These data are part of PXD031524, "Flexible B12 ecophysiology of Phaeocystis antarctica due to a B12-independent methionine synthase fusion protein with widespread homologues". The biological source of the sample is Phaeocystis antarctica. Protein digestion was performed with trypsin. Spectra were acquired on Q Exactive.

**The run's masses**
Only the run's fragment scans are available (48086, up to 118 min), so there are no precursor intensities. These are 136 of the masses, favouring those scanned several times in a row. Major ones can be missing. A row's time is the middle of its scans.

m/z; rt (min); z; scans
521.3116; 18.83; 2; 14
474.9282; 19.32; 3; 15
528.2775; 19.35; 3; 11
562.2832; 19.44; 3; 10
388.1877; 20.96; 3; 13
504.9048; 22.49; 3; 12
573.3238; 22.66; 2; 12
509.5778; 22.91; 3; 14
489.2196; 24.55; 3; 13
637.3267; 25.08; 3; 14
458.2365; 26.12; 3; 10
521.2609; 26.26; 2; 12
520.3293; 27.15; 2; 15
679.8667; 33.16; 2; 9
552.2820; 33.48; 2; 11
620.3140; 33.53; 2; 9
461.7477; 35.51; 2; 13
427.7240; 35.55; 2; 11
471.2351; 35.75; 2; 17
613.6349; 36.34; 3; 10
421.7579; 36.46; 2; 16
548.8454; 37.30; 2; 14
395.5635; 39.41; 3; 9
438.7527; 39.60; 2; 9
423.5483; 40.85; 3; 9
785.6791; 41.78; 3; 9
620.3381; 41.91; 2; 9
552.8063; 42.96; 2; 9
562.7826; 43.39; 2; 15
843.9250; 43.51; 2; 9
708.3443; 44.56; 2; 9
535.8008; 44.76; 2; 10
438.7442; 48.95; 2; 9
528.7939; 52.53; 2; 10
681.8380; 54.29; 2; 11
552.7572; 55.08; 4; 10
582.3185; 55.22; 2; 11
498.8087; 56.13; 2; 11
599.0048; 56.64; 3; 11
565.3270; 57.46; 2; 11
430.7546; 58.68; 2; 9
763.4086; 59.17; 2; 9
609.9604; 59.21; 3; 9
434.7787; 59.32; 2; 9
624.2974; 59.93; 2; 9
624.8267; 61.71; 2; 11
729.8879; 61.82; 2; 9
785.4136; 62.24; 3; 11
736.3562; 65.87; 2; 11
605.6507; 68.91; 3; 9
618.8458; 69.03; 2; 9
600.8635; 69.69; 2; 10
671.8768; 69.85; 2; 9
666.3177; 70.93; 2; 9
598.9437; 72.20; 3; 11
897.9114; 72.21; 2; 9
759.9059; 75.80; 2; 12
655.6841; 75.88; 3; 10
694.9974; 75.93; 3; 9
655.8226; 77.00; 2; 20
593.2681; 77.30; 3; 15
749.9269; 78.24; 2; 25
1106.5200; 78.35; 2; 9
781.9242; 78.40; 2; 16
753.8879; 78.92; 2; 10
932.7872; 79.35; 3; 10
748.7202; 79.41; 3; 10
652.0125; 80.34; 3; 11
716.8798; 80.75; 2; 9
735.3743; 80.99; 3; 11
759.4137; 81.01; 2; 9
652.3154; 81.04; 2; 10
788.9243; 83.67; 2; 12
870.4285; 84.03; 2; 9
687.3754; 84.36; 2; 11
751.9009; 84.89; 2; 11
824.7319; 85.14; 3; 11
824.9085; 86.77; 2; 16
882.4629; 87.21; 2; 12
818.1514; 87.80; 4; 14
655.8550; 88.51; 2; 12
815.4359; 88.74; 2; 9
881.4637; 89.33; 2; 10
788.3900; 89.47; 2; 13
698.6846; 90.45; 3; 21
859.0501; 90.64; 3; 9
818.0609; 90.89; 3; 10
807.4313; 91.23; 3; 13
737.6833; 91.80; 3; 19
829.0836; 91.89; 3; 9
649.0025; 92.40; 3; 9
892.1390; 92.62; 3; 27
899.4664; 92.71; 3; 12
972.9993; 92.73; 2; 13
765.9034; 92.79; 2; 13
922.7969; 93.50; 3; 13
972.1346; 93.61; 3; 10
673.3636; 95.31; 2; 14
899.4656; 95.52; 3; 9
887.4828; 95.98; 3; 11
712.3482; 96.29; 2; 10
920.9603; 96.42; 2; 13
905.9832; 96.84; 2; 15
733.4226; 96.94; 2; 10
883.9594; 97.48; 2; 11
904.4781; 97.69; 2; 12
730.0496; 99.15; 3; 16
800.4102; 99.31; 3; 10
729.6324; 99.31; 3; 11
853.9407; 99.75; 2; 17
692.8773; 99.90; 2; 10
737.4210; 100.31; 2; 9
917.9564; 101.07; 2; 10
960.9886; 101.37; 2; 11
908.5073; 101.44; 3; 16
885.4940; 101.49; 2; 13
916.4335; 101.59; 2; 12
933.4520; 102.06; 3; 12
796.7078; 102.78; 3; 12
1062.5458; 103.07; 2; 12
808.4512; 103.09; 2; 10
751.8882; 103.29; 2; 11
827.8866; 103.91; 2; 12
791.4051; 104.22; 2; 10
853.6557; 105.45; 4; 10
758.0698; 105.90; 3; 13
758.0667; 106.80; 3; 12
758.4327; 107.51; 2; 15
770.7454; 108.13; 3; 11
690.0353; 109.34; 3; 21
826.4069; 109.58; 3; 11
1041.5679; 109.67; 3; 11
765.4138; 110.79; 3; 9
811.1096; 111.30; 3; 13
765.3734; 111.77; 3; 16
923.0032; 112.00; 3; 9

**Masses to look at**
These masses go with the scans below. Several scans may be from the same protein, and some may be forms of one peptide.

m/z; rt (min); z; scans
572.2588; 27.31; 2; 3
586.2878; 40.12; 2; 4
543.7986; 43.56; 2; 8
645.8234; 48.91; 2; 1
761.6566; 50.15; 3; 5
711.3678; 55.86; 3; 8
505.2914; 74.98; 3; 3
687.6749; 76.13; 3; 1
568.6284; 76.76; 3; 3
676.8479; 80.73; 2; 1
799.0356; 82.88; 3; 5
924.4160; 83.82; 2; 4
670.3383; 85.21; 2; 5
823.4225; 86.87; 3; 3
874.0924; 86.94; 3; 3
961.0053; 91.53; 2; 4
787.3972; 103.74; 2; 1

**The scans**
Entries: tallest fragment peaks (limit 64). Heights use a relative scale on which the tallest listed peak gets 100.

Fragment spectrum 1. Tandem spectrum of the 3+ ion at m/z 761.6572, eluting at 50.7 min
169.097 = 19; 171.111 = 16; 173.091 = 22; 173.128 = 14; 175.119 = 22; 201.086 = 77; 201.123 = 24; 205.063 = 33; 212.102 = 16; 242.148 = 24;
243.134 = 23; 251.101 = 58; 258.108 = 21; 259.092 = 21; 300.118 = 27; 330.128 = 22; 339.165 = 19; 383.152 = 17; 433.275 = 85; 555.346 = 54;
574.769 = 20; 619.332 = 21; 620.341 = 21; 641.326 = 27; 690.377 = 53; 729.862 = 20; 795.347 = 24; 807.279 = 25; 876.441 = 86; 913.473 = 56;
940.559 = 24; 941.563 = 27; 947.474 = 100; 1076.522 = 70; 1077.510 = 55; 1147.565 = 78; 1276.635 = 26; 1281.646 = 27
Labelled peaks:
433.275	y4
619.332	y6
690.377	y7
876.441	y9
947.474	y10
1076.522	y11
1147.565	y12
205.063	b2
807.279	b8
173.091	int(AE-CO)
201.086	int(AE)
258.108	int(DAA)
259.092	int(EE)
330.128	int(AEE)
Candidate peptides:
* M(ox)GTDDAAEEAEAEADAAADGTKK (high, 90%)

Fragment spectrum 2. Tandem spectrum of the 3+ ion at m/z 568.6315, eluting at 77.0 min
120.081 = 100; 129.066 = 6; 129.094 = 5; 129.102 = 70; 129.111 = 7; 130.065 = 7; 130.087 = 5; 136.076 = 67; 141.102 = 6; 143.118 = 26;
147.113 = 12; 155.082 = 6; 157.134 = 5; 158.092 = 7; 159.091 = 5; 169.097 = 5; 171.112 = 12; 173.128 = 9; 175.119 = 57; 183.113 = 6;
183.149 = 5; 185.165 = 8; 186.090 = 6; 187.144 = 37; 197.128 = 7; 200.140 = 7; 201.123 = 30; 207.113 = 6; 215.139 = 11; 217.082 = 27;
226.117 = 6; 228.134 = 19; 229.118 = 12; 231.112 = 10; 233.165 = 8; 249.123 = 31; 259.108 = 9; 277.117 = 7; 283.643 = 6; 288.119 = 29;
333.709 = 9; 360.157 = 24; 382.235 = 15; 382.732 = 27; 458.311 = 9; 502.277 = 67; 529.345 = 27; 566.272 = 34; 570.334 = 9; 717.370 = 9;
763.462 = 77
Labelled peaks:
175.119	y1
458.311	y4
529.345	y5
333.709	y6++
763.462	y7
382.235	y7++
277.117	b2
158.092	y1-NH3
259.108	b2-H2O
360.157	b3-H2O
249.123	a2
143.118	int(IG-CO)
171.112	int(IG)
187.144	int(TI-CO)
197.128	int(TI-H2O)
215.139	int(TI)
217.082	int(TD)
288.119	int(TDA)
120.081	imm(F)
136.076	imm(Y)
Candidate peptides:
* EFTITDAYPHAIGIR (high, 90%)

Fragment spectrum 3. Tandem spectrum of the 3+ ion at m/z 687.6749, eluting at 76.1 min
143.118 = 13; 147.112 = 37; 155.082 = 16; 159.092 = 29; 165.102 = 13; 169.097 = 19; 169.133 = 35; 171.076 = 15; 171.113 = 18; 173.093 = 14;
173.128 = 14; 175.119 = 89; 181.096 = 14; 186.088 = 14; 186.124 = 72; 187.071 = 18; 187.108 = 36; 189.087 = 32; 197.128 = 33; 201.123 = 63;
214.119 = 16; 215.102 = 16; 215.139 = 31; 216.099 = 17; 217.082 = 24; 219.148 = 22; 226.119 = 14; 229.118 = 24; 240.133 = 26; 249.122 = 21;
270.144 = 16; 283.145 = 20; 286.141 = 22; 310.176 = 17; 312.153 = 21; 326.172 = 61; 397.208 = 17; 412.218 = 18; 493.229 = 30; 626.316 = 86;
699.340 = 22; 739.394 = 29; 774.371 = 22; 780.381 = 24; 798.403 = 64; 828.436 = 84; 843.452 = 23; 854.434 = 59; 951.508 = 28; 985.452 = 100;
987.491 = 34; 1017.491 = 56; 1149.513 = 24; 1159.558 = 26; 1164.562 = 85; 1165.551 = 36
Labelled peaks:
147.112	y1
310.176	y2
397.208	y3
626.316	y6
739.394	y7
854.434	y8
1017.491	y9
1164.562	y10
699.340	b6
798.403	b7
240.133	b2-H2O
780.381	b7-H2O
286.141	int(DLG)
412.218	int(PTNV)
Candidate peptides:
* EKEPTNVVFYDLGATSYK (very high, 99%)

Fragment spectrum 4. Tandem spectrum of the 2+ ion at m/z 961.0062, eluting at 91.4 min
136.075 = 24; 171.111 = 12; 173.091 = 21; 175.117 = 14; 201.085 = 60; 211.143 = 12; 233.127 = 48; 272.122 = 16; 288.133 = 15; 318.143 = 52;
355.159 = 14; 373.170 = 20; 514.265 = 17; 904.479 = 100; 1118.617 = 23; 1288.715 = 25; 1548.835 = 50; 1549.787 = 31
Labelled peaks:
904.479	y8
1118.617	y10
1288.715	y12
1548.835	y14
201.085	b2
272.122	b3
373.170	b4
355.159	b4-H2O
173.091	a2
171.111	int(GL)
211.143	int(LP)
318.143	int(PYG)
136.075	imm(Y)
Candidate peptides:
* AEATPYGLTLPMSETLVK (high, 90%)

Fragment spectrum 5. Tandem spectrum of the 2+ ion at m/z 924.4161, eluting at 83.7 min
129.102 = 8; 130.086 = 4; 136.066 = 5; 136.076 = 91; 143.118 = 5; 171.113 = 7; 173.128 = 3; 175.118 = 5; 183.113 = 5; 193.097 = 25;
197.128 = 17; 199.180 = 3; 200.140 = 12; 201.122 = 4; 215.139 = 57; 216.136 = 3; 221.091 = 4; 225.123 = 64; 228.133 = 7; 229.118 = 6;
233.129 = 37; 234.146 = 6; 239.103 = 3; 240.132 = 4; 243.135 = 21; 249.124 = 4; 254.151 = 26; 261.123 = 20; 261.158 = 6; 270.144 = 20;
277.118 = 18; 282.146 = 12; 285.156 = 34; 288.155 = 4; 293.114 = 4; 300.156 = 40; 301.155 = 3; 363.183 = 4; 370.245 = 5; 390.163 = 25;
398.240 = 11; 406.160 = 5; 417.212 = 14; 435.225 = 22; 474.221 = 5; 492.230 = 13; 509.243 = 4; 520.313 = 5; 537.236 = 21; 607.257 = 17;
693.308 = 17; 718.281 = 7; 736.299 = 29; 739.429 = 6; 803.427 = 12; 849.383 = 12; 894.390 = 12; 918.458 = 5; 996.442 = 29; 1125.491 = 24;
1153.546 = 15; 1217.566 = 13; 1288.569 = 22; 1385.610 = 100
Labelled peaks:
234.146	y2
363.183	y3
492.230	y4
607.257	y5
736.299	y6
849.383	y7
996.442	y8
1125.491	y9
1288.569	y10
1385.610	y11
693.308	y11++
243.135	b2
300.156	b3
129.102	y1-H2O
130.086	y1-NH3
216.136	y2-H2O
474.221	y4-H2O
718.281	y6-H2O
225.123	b2-H2O
282.146	b3-H2O
215.139	a2
143.118	int(LG-CO)
171.113	int(LG)
193.097	int(GY-CO)
221.091	int(GY)
233.129	int(YP-CO)
249.124	int(EF-CO)
261.123	int(YP)
261.158	int(FI)
277.118	int(EF)
293.114	int(YE)
390.163	int(PYE)
537.236	int(PYEF)
136.076	imm(Y)
Candidate peptides:
* ELGYPYEFIEDEESK (very high, 99%)

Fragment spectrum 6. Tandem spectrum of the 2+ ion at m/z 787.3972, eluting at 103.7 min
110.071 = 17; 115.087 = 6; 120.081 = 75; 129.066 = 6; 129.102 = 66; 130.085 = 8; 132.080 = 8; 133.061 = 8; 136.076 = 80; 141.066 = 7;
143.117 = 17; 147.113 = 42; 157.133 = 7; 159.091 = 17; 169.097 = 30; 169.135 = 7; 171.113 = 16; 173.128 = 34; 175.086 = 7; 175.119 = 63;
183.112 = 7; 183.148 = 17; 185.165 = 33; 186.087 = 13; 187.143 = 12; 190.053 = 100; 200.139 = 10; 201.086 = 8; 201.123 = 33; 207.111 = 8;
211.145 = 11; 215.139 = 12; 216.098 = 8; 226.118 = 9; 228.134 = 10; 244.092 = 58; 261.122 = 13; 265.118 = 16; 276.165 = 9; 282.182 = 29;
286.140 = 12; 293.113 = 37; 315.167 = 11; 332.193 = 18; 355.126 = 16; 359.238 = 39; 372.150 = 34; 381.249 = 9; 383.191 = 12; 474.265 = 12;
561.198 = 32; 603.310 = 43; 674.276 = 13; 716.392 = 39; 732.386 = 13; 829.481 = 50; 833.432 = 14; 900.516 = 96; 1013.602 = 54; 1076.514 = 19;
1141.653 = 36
Labelled peaks:
175.119	y1
359.238	y3
474.265	y4
603.310	y5
716.392	y6
829.481	y7
900.516	y8
1013.602	y9
1141.653	y10
190.053	b1
561.198	b4
674.276	b5
372.150	int(DQQ)
Candidate peptides:
* (ac)-M(ox)DQQLALIEDALR (very high, 99%)

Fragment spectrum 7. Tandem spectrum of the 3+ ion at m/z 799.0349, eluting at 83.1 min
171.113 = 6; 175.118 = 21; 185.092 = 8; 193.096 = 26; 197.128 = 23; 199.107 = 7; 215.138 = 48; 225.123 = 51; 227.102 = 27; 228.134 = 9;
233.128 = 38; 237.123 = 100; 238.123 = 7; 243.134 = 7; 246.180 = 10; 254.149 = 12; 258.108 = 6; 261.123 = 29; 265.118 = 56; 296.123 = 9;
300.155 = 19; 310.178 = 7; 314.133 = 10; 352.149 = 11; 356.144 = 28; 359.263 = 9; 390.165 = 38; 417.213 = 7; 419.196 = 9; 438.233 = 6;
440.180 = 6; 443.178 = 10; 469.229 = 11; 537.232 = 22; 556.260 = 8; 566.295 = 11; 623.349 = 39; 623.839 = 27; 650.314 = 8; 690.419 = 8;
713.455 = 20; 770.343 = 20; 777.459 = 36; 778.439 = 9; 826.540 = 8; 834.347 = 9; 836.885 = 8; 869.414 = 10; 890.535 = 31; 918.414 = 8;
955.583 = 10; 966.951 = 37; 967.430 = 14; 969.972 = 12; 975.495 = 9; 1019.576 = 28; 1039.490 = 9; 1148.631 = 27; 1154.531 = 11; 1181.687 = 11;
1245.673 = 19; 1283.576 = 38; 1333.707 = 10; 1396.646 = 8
Against scan 5, this peptide measures about 547.27 Da heavier. Shared peaks include scan 5's b2 and b3. Moved by the same mass, divided by the ion's charge: that scan's y4 to 1039.490 (y9 here), y5 to 1154.531 (y10 here), y6 to 1283.576 (y11 here), y7 to 1396.646 (y12 here), y11++ to 966.951 (y16++ here).
Labelled peaks:
310.178	y2
438.233	y3
566.295	y5
1039.490	y9
1154.531	y10
1283.576	y11
1396.646	y12
836.885	y14++
918.414	y15++
966.951	y16++
243.134	b2
300.155	b3
225.123	b2-H2O
215.138	a2
390.165	int(PYE)
440.180	int(YEF)
537.232	int(PYEF)
650.314	int(PYEFI)
Candidate peptides:
* ELGYPYEFIEDEESKGAQYK (very high, 99%)
Probably co-isolated: TYSPEEISAM(ox)ILVK (2+), giving y2 246.180, b2 265.118, b3 352.149, y3 359.263, y6 690.419, y8 890.535, y9 1019.576, y11 1245.673

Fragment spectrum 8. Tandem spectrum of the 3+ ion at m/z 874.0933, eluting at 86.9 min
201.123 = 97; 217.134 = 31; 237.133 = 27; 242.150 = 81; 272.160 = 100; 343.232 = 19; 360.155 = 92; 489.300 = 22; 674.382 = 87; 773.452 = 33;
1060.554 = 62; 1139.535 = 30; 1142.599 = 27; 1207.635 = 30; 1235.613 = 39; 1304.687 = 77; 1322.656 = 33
Labelled peaks:
489.300	y5
674.382	y7
773.452	y8
1060.554	y11
1207.635	y12
1304.687	y13
201.123	b2
272.160	b3
242.150	int(GLA)
360.155	int(PFD)
Candidate peptides:
* TVAVYNTGSM(ox)EFPFDATVANTGLAK (high, 90%)

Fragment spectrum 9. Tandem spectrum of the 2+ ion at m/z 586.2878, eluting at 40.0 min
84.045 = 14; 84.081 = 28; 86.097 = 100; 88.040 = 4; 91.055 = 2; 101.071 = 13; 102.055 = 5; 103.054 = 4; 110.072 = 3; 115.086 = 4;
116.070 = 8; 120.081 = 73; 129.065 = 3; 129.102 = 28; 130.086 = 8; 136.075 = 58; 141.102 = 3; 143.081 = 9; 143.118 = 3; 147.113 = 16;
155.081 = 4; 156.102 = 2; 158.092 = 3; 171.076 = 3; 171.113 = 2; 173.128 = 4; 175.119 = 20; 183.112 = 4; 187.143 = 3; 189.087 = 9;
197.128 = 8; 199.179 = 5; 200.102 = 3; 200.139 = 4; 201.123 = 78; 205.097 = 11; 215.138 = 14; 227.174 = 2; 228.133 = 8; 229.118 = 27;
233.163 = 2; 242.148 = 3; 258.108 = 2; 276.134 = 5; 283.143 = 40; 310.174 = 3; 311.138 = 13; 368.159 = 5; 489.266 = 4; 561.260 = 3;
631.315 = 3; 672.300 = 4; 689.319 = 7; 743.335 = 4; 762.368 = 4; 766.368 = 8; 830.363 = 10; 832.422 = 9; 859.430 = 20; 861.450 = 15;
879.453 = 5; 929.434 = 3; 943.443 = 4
Labelled peaks:
147.113	y1
310.174	y2
672.300	y5
743.335	y6
830.363	y7
943.443	y8
229.118	b2
129.102	y1-H2O
130.086	y1-NH3
766.368	y7-CH4SO
879.453	y8-CH4SO
88.040	a1
201.123	a2
199.179	int(IL-CO)
227.174	int(IL)
84.081	imm(K-NH3)
86.097	imm(L/I)
136.075	imm(Y)
Candidate peptides:
* DILSANTM(ox)YK (very high, 99%)

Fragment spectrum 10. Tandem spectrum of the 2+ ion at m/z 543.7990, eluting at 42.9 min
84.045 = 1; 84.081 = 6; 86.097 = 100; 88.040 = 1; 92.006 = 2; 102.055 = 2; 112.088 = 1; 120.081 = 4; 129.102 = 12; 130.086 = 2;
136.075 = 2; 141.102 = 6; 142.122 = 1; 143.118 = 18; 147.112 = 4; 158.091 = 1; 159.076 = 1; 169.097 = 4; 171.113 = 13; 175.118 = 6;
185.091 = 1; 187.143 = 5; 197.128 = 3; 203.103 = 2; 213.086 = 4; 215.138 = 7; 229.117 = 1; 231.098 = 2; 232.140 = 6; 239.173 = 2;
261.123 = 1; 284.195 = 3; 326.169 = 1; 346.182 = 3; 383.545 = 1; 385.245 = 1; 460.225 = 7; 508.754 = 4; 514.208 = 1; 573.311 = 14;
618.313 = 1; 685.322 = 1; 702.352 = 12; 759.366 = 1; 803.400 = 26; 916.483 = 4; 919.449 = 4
Labelled peaks:
175.118	y1
232.140	y2
346.182	y3
460.225	y4
573.311	y5
702.352	y6
803.400	y7
916.483	y8
171.113	b2
284.195	b3
385.245	b4
158.091	y1-NH3
685.322	y6-NH3
143.118	a2
187.143	int(LT-CO)
197.128	int(LT-H2O)
203.103	int(TE-CO)
213.086	int(TE-H2O)
215.138	int(LT)
231.098	int(TE)
84.045	imm(E-H2O)
86.097	imm(L/I)
102.055	imm(E)
112.088	imm(R-NH3)
Candidate peptides:
* GLLTEINNGR (moderate, 75%)

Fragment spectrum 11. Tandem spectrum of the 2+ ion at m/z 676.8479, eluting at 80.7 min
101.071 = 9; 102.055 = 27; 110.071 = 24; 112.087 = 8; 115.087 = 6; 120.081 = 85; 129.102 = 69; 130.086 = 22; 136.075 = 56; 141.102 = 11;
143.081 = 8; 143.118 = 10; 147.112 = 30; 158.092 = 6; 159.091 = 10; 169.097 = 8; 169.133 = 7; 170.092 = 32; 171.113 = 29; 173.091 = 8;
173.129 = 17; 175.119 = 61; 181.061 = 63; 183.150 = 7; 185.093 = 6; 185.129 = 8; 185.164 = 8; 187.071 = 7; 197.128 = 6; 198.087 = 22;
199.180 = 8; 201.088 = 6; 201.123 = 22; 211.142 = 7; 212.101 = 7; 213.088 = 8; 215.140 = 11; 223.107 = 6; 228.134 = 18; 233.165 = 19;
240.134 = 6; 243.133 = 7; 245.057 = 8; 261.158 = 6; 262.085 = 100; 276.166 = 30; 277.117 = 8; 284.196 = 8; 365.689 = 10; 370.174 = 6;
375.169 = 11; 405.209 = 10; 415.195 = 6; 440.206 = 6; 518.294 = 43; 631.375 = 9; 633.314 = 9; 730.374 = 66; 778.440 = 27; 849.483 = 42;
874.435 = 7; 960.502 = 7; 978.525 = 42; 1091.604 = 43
Labelled peaks:
175.119	y1
276.166	y2
405.209	y3
518.294	y4
631.375	y5
778.440	y6
849.483	y7
978.525	y8
1091.604	y9
262.085	b2
375.169	b3
158.092	y1-NH3
198.087	b2-CH4SO
245.057	b2-NH3
173.091	int(EA-CO)
201.088	int(EA)
215.140	int(LE-CO)
233.165	int(FI-CO)
243.133	int(LE)
261.158	int(FI)
102.055	imm(E)
112.087	imm(R-NH3)
120.081	imm(F)
Candidate peptides:
* NM(ox)LEAFIIETR (very high, 99%)

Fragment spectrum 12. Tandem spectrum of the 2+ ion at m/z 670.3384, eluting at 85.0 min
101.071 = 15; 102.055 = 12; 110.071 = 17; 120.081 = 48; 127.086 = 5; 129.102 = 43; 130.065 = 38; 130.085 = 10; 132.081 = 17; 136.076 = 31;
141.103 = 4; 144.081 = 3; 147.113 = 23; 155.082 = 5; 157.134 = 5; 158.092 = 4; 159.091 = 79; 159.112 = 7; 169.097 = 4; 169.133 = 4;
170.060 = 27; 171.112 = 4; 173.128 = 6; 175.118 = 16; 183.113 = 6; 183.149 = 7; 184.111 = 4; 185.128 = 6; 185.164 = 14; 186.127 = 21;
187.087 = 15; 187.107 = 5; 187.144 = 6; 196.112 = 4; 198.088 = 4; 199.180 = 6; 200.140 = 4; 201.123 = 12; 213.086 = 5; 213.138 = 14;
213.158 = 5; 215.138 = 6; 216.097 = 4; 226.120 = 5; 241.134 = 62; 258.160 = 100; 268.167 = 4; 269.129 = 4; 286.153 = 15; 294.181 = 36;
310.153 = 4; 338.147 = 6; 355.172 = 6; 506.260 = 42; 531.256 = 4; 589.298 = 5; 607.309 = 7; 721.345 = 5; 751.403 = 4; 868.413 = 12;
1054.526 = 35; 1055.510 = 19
Labelled peaks:
147.113	y1
294.181	y2
506.260	y4
607.309	y5
721.345	y6
868.413	y7
1054.526	y9
286.153	b2
129.102	y1-H2O
130.085	y1-NH3
589.298	y5-H2O
355.172	b3-H2O
258.160	a2
159.112	int(VS-CO)
169.097	int(VS-H2O)
187.107	int(VS)
198.088	int(NT-H2O)
213.086	int(PD)
216.097	int(NT)
120.081	imm(F)
159.091	imm(W)
Candidate peptides:
* WVSVFNTPDFK (very high, 99%)

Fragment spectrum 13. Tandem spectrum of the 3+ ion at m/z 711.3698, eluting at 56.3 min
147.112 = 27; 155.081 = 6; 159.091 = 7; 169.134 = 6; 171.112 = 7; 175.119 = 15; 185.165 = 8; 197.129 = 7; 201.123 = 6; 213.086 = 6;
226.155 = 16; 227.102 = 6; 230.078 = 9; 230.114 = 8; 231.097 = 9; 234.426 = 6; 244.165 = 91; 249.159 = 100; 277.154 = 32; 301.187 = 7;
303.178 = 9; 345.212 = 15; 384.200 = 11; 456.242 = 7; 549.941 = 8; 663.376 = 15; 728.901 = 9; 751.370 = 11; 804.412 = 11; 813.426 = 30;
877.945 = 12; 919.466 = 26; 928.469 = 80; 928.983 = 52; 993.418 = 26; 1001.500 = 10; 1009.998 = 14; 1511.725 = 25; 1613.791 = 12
Labelled peaks:
147.112	y1
244.165	y2
345.212	y3
663.376	y12++
813.426	y15++
877.945	y16++
928.469	y17++
1009.998	y18++
277.154	b2
226.155	y2-H2O
456.242	y4-H2O
804.412	y15-H2O++
919.466	y17-H2O++
249.159	a2
169.134	int(PV-CO)
197.129	int(PV)
213.086	int(TE-H2O)
231.097	int(TE)
Candidate peptides:
* IYTENGESRPVDAIIETPK (high, 90%)

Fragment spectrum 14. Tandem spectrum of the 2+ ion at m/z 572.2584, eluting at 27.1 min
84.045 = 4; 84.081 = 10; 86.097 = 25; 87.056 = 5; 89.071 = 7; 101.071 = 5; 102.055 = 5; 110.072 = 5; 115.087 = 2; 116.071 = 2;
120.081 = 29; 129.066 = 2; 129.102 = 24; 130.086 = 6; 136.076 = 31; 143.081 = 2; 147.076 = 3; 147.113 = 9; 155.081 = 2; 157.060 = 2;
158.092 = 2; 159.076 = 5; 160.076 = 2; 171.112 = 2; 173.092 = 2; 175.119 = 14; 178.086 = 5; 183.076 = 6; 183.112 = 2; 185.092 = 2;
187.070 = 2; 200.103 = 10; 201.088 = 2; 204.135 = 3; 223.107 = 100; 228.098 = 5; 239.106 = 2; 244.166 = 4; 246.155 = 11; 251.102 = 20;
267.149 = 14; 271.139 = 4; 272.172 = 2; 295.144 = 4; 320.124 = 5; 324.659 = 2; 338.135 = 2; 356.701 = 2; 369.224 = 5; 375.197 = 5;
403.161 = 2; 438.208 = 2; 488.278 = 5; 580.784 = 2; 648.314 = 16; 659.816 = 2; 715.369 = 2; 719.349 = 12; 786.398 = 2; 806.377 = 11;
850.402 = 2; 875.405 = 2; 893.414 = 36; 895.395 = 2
Labelled peaks:
175.119	y1
246.155	y2
375.197	y3
488.278	y4
648.314	y5
324.659	y5++
719.349	y6
806.377	y7
893.414	y8
251.102	b2
338.135	b3
158.092	y1-NH3
875.405	y8-H2O
438.208	y8-H2O++
320.124	b3-H2O
223.107	a2
159.076	int(SA)
173.092	int(EA-CO)
183.076	int(EA-H2O)
201.088	int(EA)
403.161	int(C(cam)LE)
84.045	imm(E-H2O)
86.097	imm(L/I)
102.055	imm(E)
136.076	imm(Y)
Candidate peptides:
* SYSSAC(cam)LEAR (very high, 99%)

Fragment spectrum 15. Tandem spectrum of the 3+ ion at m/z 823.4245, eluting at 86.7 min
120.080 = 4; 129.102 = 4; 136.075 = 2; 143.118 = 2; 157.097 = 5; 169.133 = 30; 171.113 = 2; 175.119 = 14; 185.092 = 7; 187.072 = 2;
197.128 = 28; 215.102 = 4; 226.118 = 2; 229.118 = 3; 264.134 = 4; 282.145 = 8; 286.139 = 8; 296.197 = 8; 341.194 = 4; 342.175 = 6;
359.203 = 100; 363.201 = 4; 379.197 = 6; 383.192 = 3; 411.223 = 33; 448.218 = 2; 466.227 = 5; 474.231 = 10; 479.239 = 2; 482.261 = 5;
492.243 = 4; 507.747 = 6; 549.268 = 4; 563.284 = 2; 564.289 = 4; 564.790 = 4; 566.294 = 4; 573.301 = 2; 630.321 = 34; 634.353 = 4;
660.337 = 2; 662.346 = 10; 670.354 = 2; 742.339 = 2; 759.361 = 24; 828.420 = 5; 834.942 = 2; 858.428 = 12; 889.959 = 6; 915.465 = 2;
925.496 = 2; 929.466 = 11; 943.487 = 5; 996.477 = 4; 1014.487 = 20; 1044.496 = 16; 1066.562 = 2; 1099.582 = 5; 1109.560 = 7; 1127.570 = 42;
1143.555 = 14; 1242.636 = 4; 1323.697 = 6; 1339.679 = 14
Labelled peaks: -
Candidate peptides: not identified
Seems to contain ions of: SPPPSPPPAEGLPVVDAVEGVDPSR (3+), giving y1 175.119, b2 185.092, b3 282.145, y3 359.203, b4 379.197, b5 466.227, y4 474.231, b6 563.284, y5 573.301, y6 630.321, b7 660.337, y7 759.361, b9 828.420, y8 858.428, y9 929.466, b11 1014.487, y10 1044.496, b12 1127.570, y12 1242.636, b14 1323.697, y13 1339.679

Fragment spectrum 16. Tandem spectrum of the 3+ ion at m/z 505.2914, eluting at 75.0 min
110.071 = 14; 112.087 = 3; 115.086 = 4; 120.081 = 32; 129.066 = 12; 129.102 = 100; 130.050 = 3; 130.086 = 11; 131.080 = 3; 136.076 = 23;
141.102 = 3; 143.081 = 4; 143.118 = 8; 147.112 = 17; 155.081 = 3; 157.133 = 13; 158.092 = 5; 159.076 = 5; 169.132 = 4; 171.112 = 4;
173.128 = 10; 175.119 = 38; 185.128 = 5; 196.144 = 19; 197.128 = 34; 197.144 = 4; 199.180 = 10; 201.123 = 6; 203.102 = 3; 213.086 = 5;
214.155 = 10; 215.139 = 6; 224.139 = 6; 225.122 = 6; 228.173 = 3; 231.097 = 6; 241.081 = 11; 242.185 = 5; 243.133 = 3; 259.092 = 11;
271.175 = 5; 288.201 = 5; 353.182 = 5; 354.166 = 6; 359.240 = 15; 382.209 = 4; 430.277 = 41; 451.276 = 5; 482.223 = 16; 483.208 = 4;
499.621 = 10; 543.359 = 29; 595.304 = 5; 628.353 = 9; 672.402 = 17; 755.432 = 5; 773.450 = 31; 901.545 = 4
Labelled peaks: -
Candidate peptides: no confident match

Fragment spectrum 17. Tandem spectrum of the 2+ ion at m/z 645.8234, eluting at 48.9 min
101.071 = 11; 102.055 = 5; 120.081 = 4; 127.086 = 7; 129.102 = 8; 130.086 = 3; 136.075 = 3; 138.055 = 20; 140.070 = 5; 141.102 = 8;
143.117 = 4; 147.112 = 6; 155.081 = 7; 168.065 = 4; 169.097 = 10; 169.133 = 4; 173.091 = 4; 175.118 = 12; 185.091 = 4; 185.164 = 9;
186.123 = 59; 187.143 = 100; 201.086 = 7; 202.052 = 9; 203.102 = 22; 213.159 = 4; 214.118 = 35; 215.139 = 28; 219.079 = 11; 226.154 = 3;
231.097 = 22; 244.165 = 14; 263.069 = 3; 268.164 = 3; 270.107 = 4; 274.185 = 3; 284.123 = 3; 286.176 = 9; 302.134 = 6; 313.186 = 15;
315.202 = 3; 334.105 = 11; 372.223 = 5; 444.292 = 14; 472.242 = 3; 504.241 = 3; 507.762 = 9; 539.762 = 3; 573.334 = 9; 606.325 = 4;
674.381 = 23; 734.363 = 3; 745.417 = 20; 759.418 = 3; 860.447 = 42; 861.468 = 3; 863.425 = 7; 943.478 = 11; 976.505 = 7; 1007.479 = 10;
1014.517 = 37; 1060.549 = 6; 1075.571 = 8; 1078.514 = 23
Labelled peaks:
147.112	y1
759.418	y7
1060.549	y10
231.097	b2
302.134	b3
129.102	y1-H2O
130.086	y1-NH3
284.123	b3-H2O
203.102	a2
102.055	imm(E)
Candidate peptides:
* TEAETAAEELVK (high, 90%)

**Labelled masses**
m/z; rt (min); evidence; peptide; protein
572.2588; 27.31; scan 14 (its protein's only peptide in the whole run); SYSSAC(cam)LEAR; Uncharacterized protein (A0A7S0EI42) (rests on one peptide)
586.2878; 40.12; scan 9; DILSANTM(ox)YK; Uncharacterized protein (A0A7S0EL18)
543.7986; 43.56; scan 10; GLLTEINNGR (uncertain); -
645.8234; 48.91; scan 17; TEAETAAEELVK; Uncharacterized protein (A0A7S0EL18)
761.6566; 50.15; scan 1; M(ox)GTDDAAEEAEAEADAAADGTKK; Uncharacterized protein (A0A7S0EL18)
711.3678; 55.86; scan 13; IYTENGESRPVDAIIETPK; Uncharacterized protein (A0A7S0HR61)
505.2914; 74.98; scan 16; no label; -
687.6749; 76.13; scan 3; EKEPTNVVFYDLGATSYK; Uncharacterized protein (A0A7S0EL18)
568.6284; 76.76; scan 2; EFTITDAYPHAIGIR; Uncharacterized protein (A0A7S0EL18)
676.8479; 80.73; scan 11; NM(ox)LEAFIIETR; Uncharacterized protein (A0A7S0EL18)
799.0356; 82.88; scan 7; ELGYPYEFIEDEESKGAQYK; Uncharacterized protein (A0A7S0EL18)
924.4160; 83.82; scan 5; ELGYPYEFIEDEESK; Uncharacterized protein (A0A7S0EL18)
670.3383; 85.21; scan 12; WVSVFNTPDFK; Glycerol-3-phosphate dehydrogenase [NAD(+)] (A0A7S0EYM2)
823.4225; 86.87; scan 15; no label; -
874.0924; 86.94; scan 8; TVAVYNTGSM(ox)EFPFDATVANTGLAK; Uncharacterized protein (A0A7S0HR61)
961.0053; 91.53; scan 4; AEATPYGLTLPMSETLVK; Uncharacterized protein (A0A7S0EL18)
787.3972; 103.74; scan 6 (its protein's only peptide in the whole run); (ac)-M(ox)DQQLALIEDALR; inorganic diphosphatase (A0A7S0HZZ9) (rests on one peptide)

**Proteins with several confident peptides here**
- Scans 1, 2, 3, 4, 5, 7, 9, 11 and 17: 9 peptides of Uncharacterized protein (PANT1444_LOCUS8815, A0A7S0EL18). These scans cover residues 101-120, 206-223, 301-310, 419-456, 586-597, 639-656 and 680-690 of its 720 residues.
- Scans 8 and 13: 2 peptides of Uncharacterized protein (PANT1444_LOCUS11869, A0A7S0HR61). These scans cover residues 122-140 and 144-168 of its 288 residues.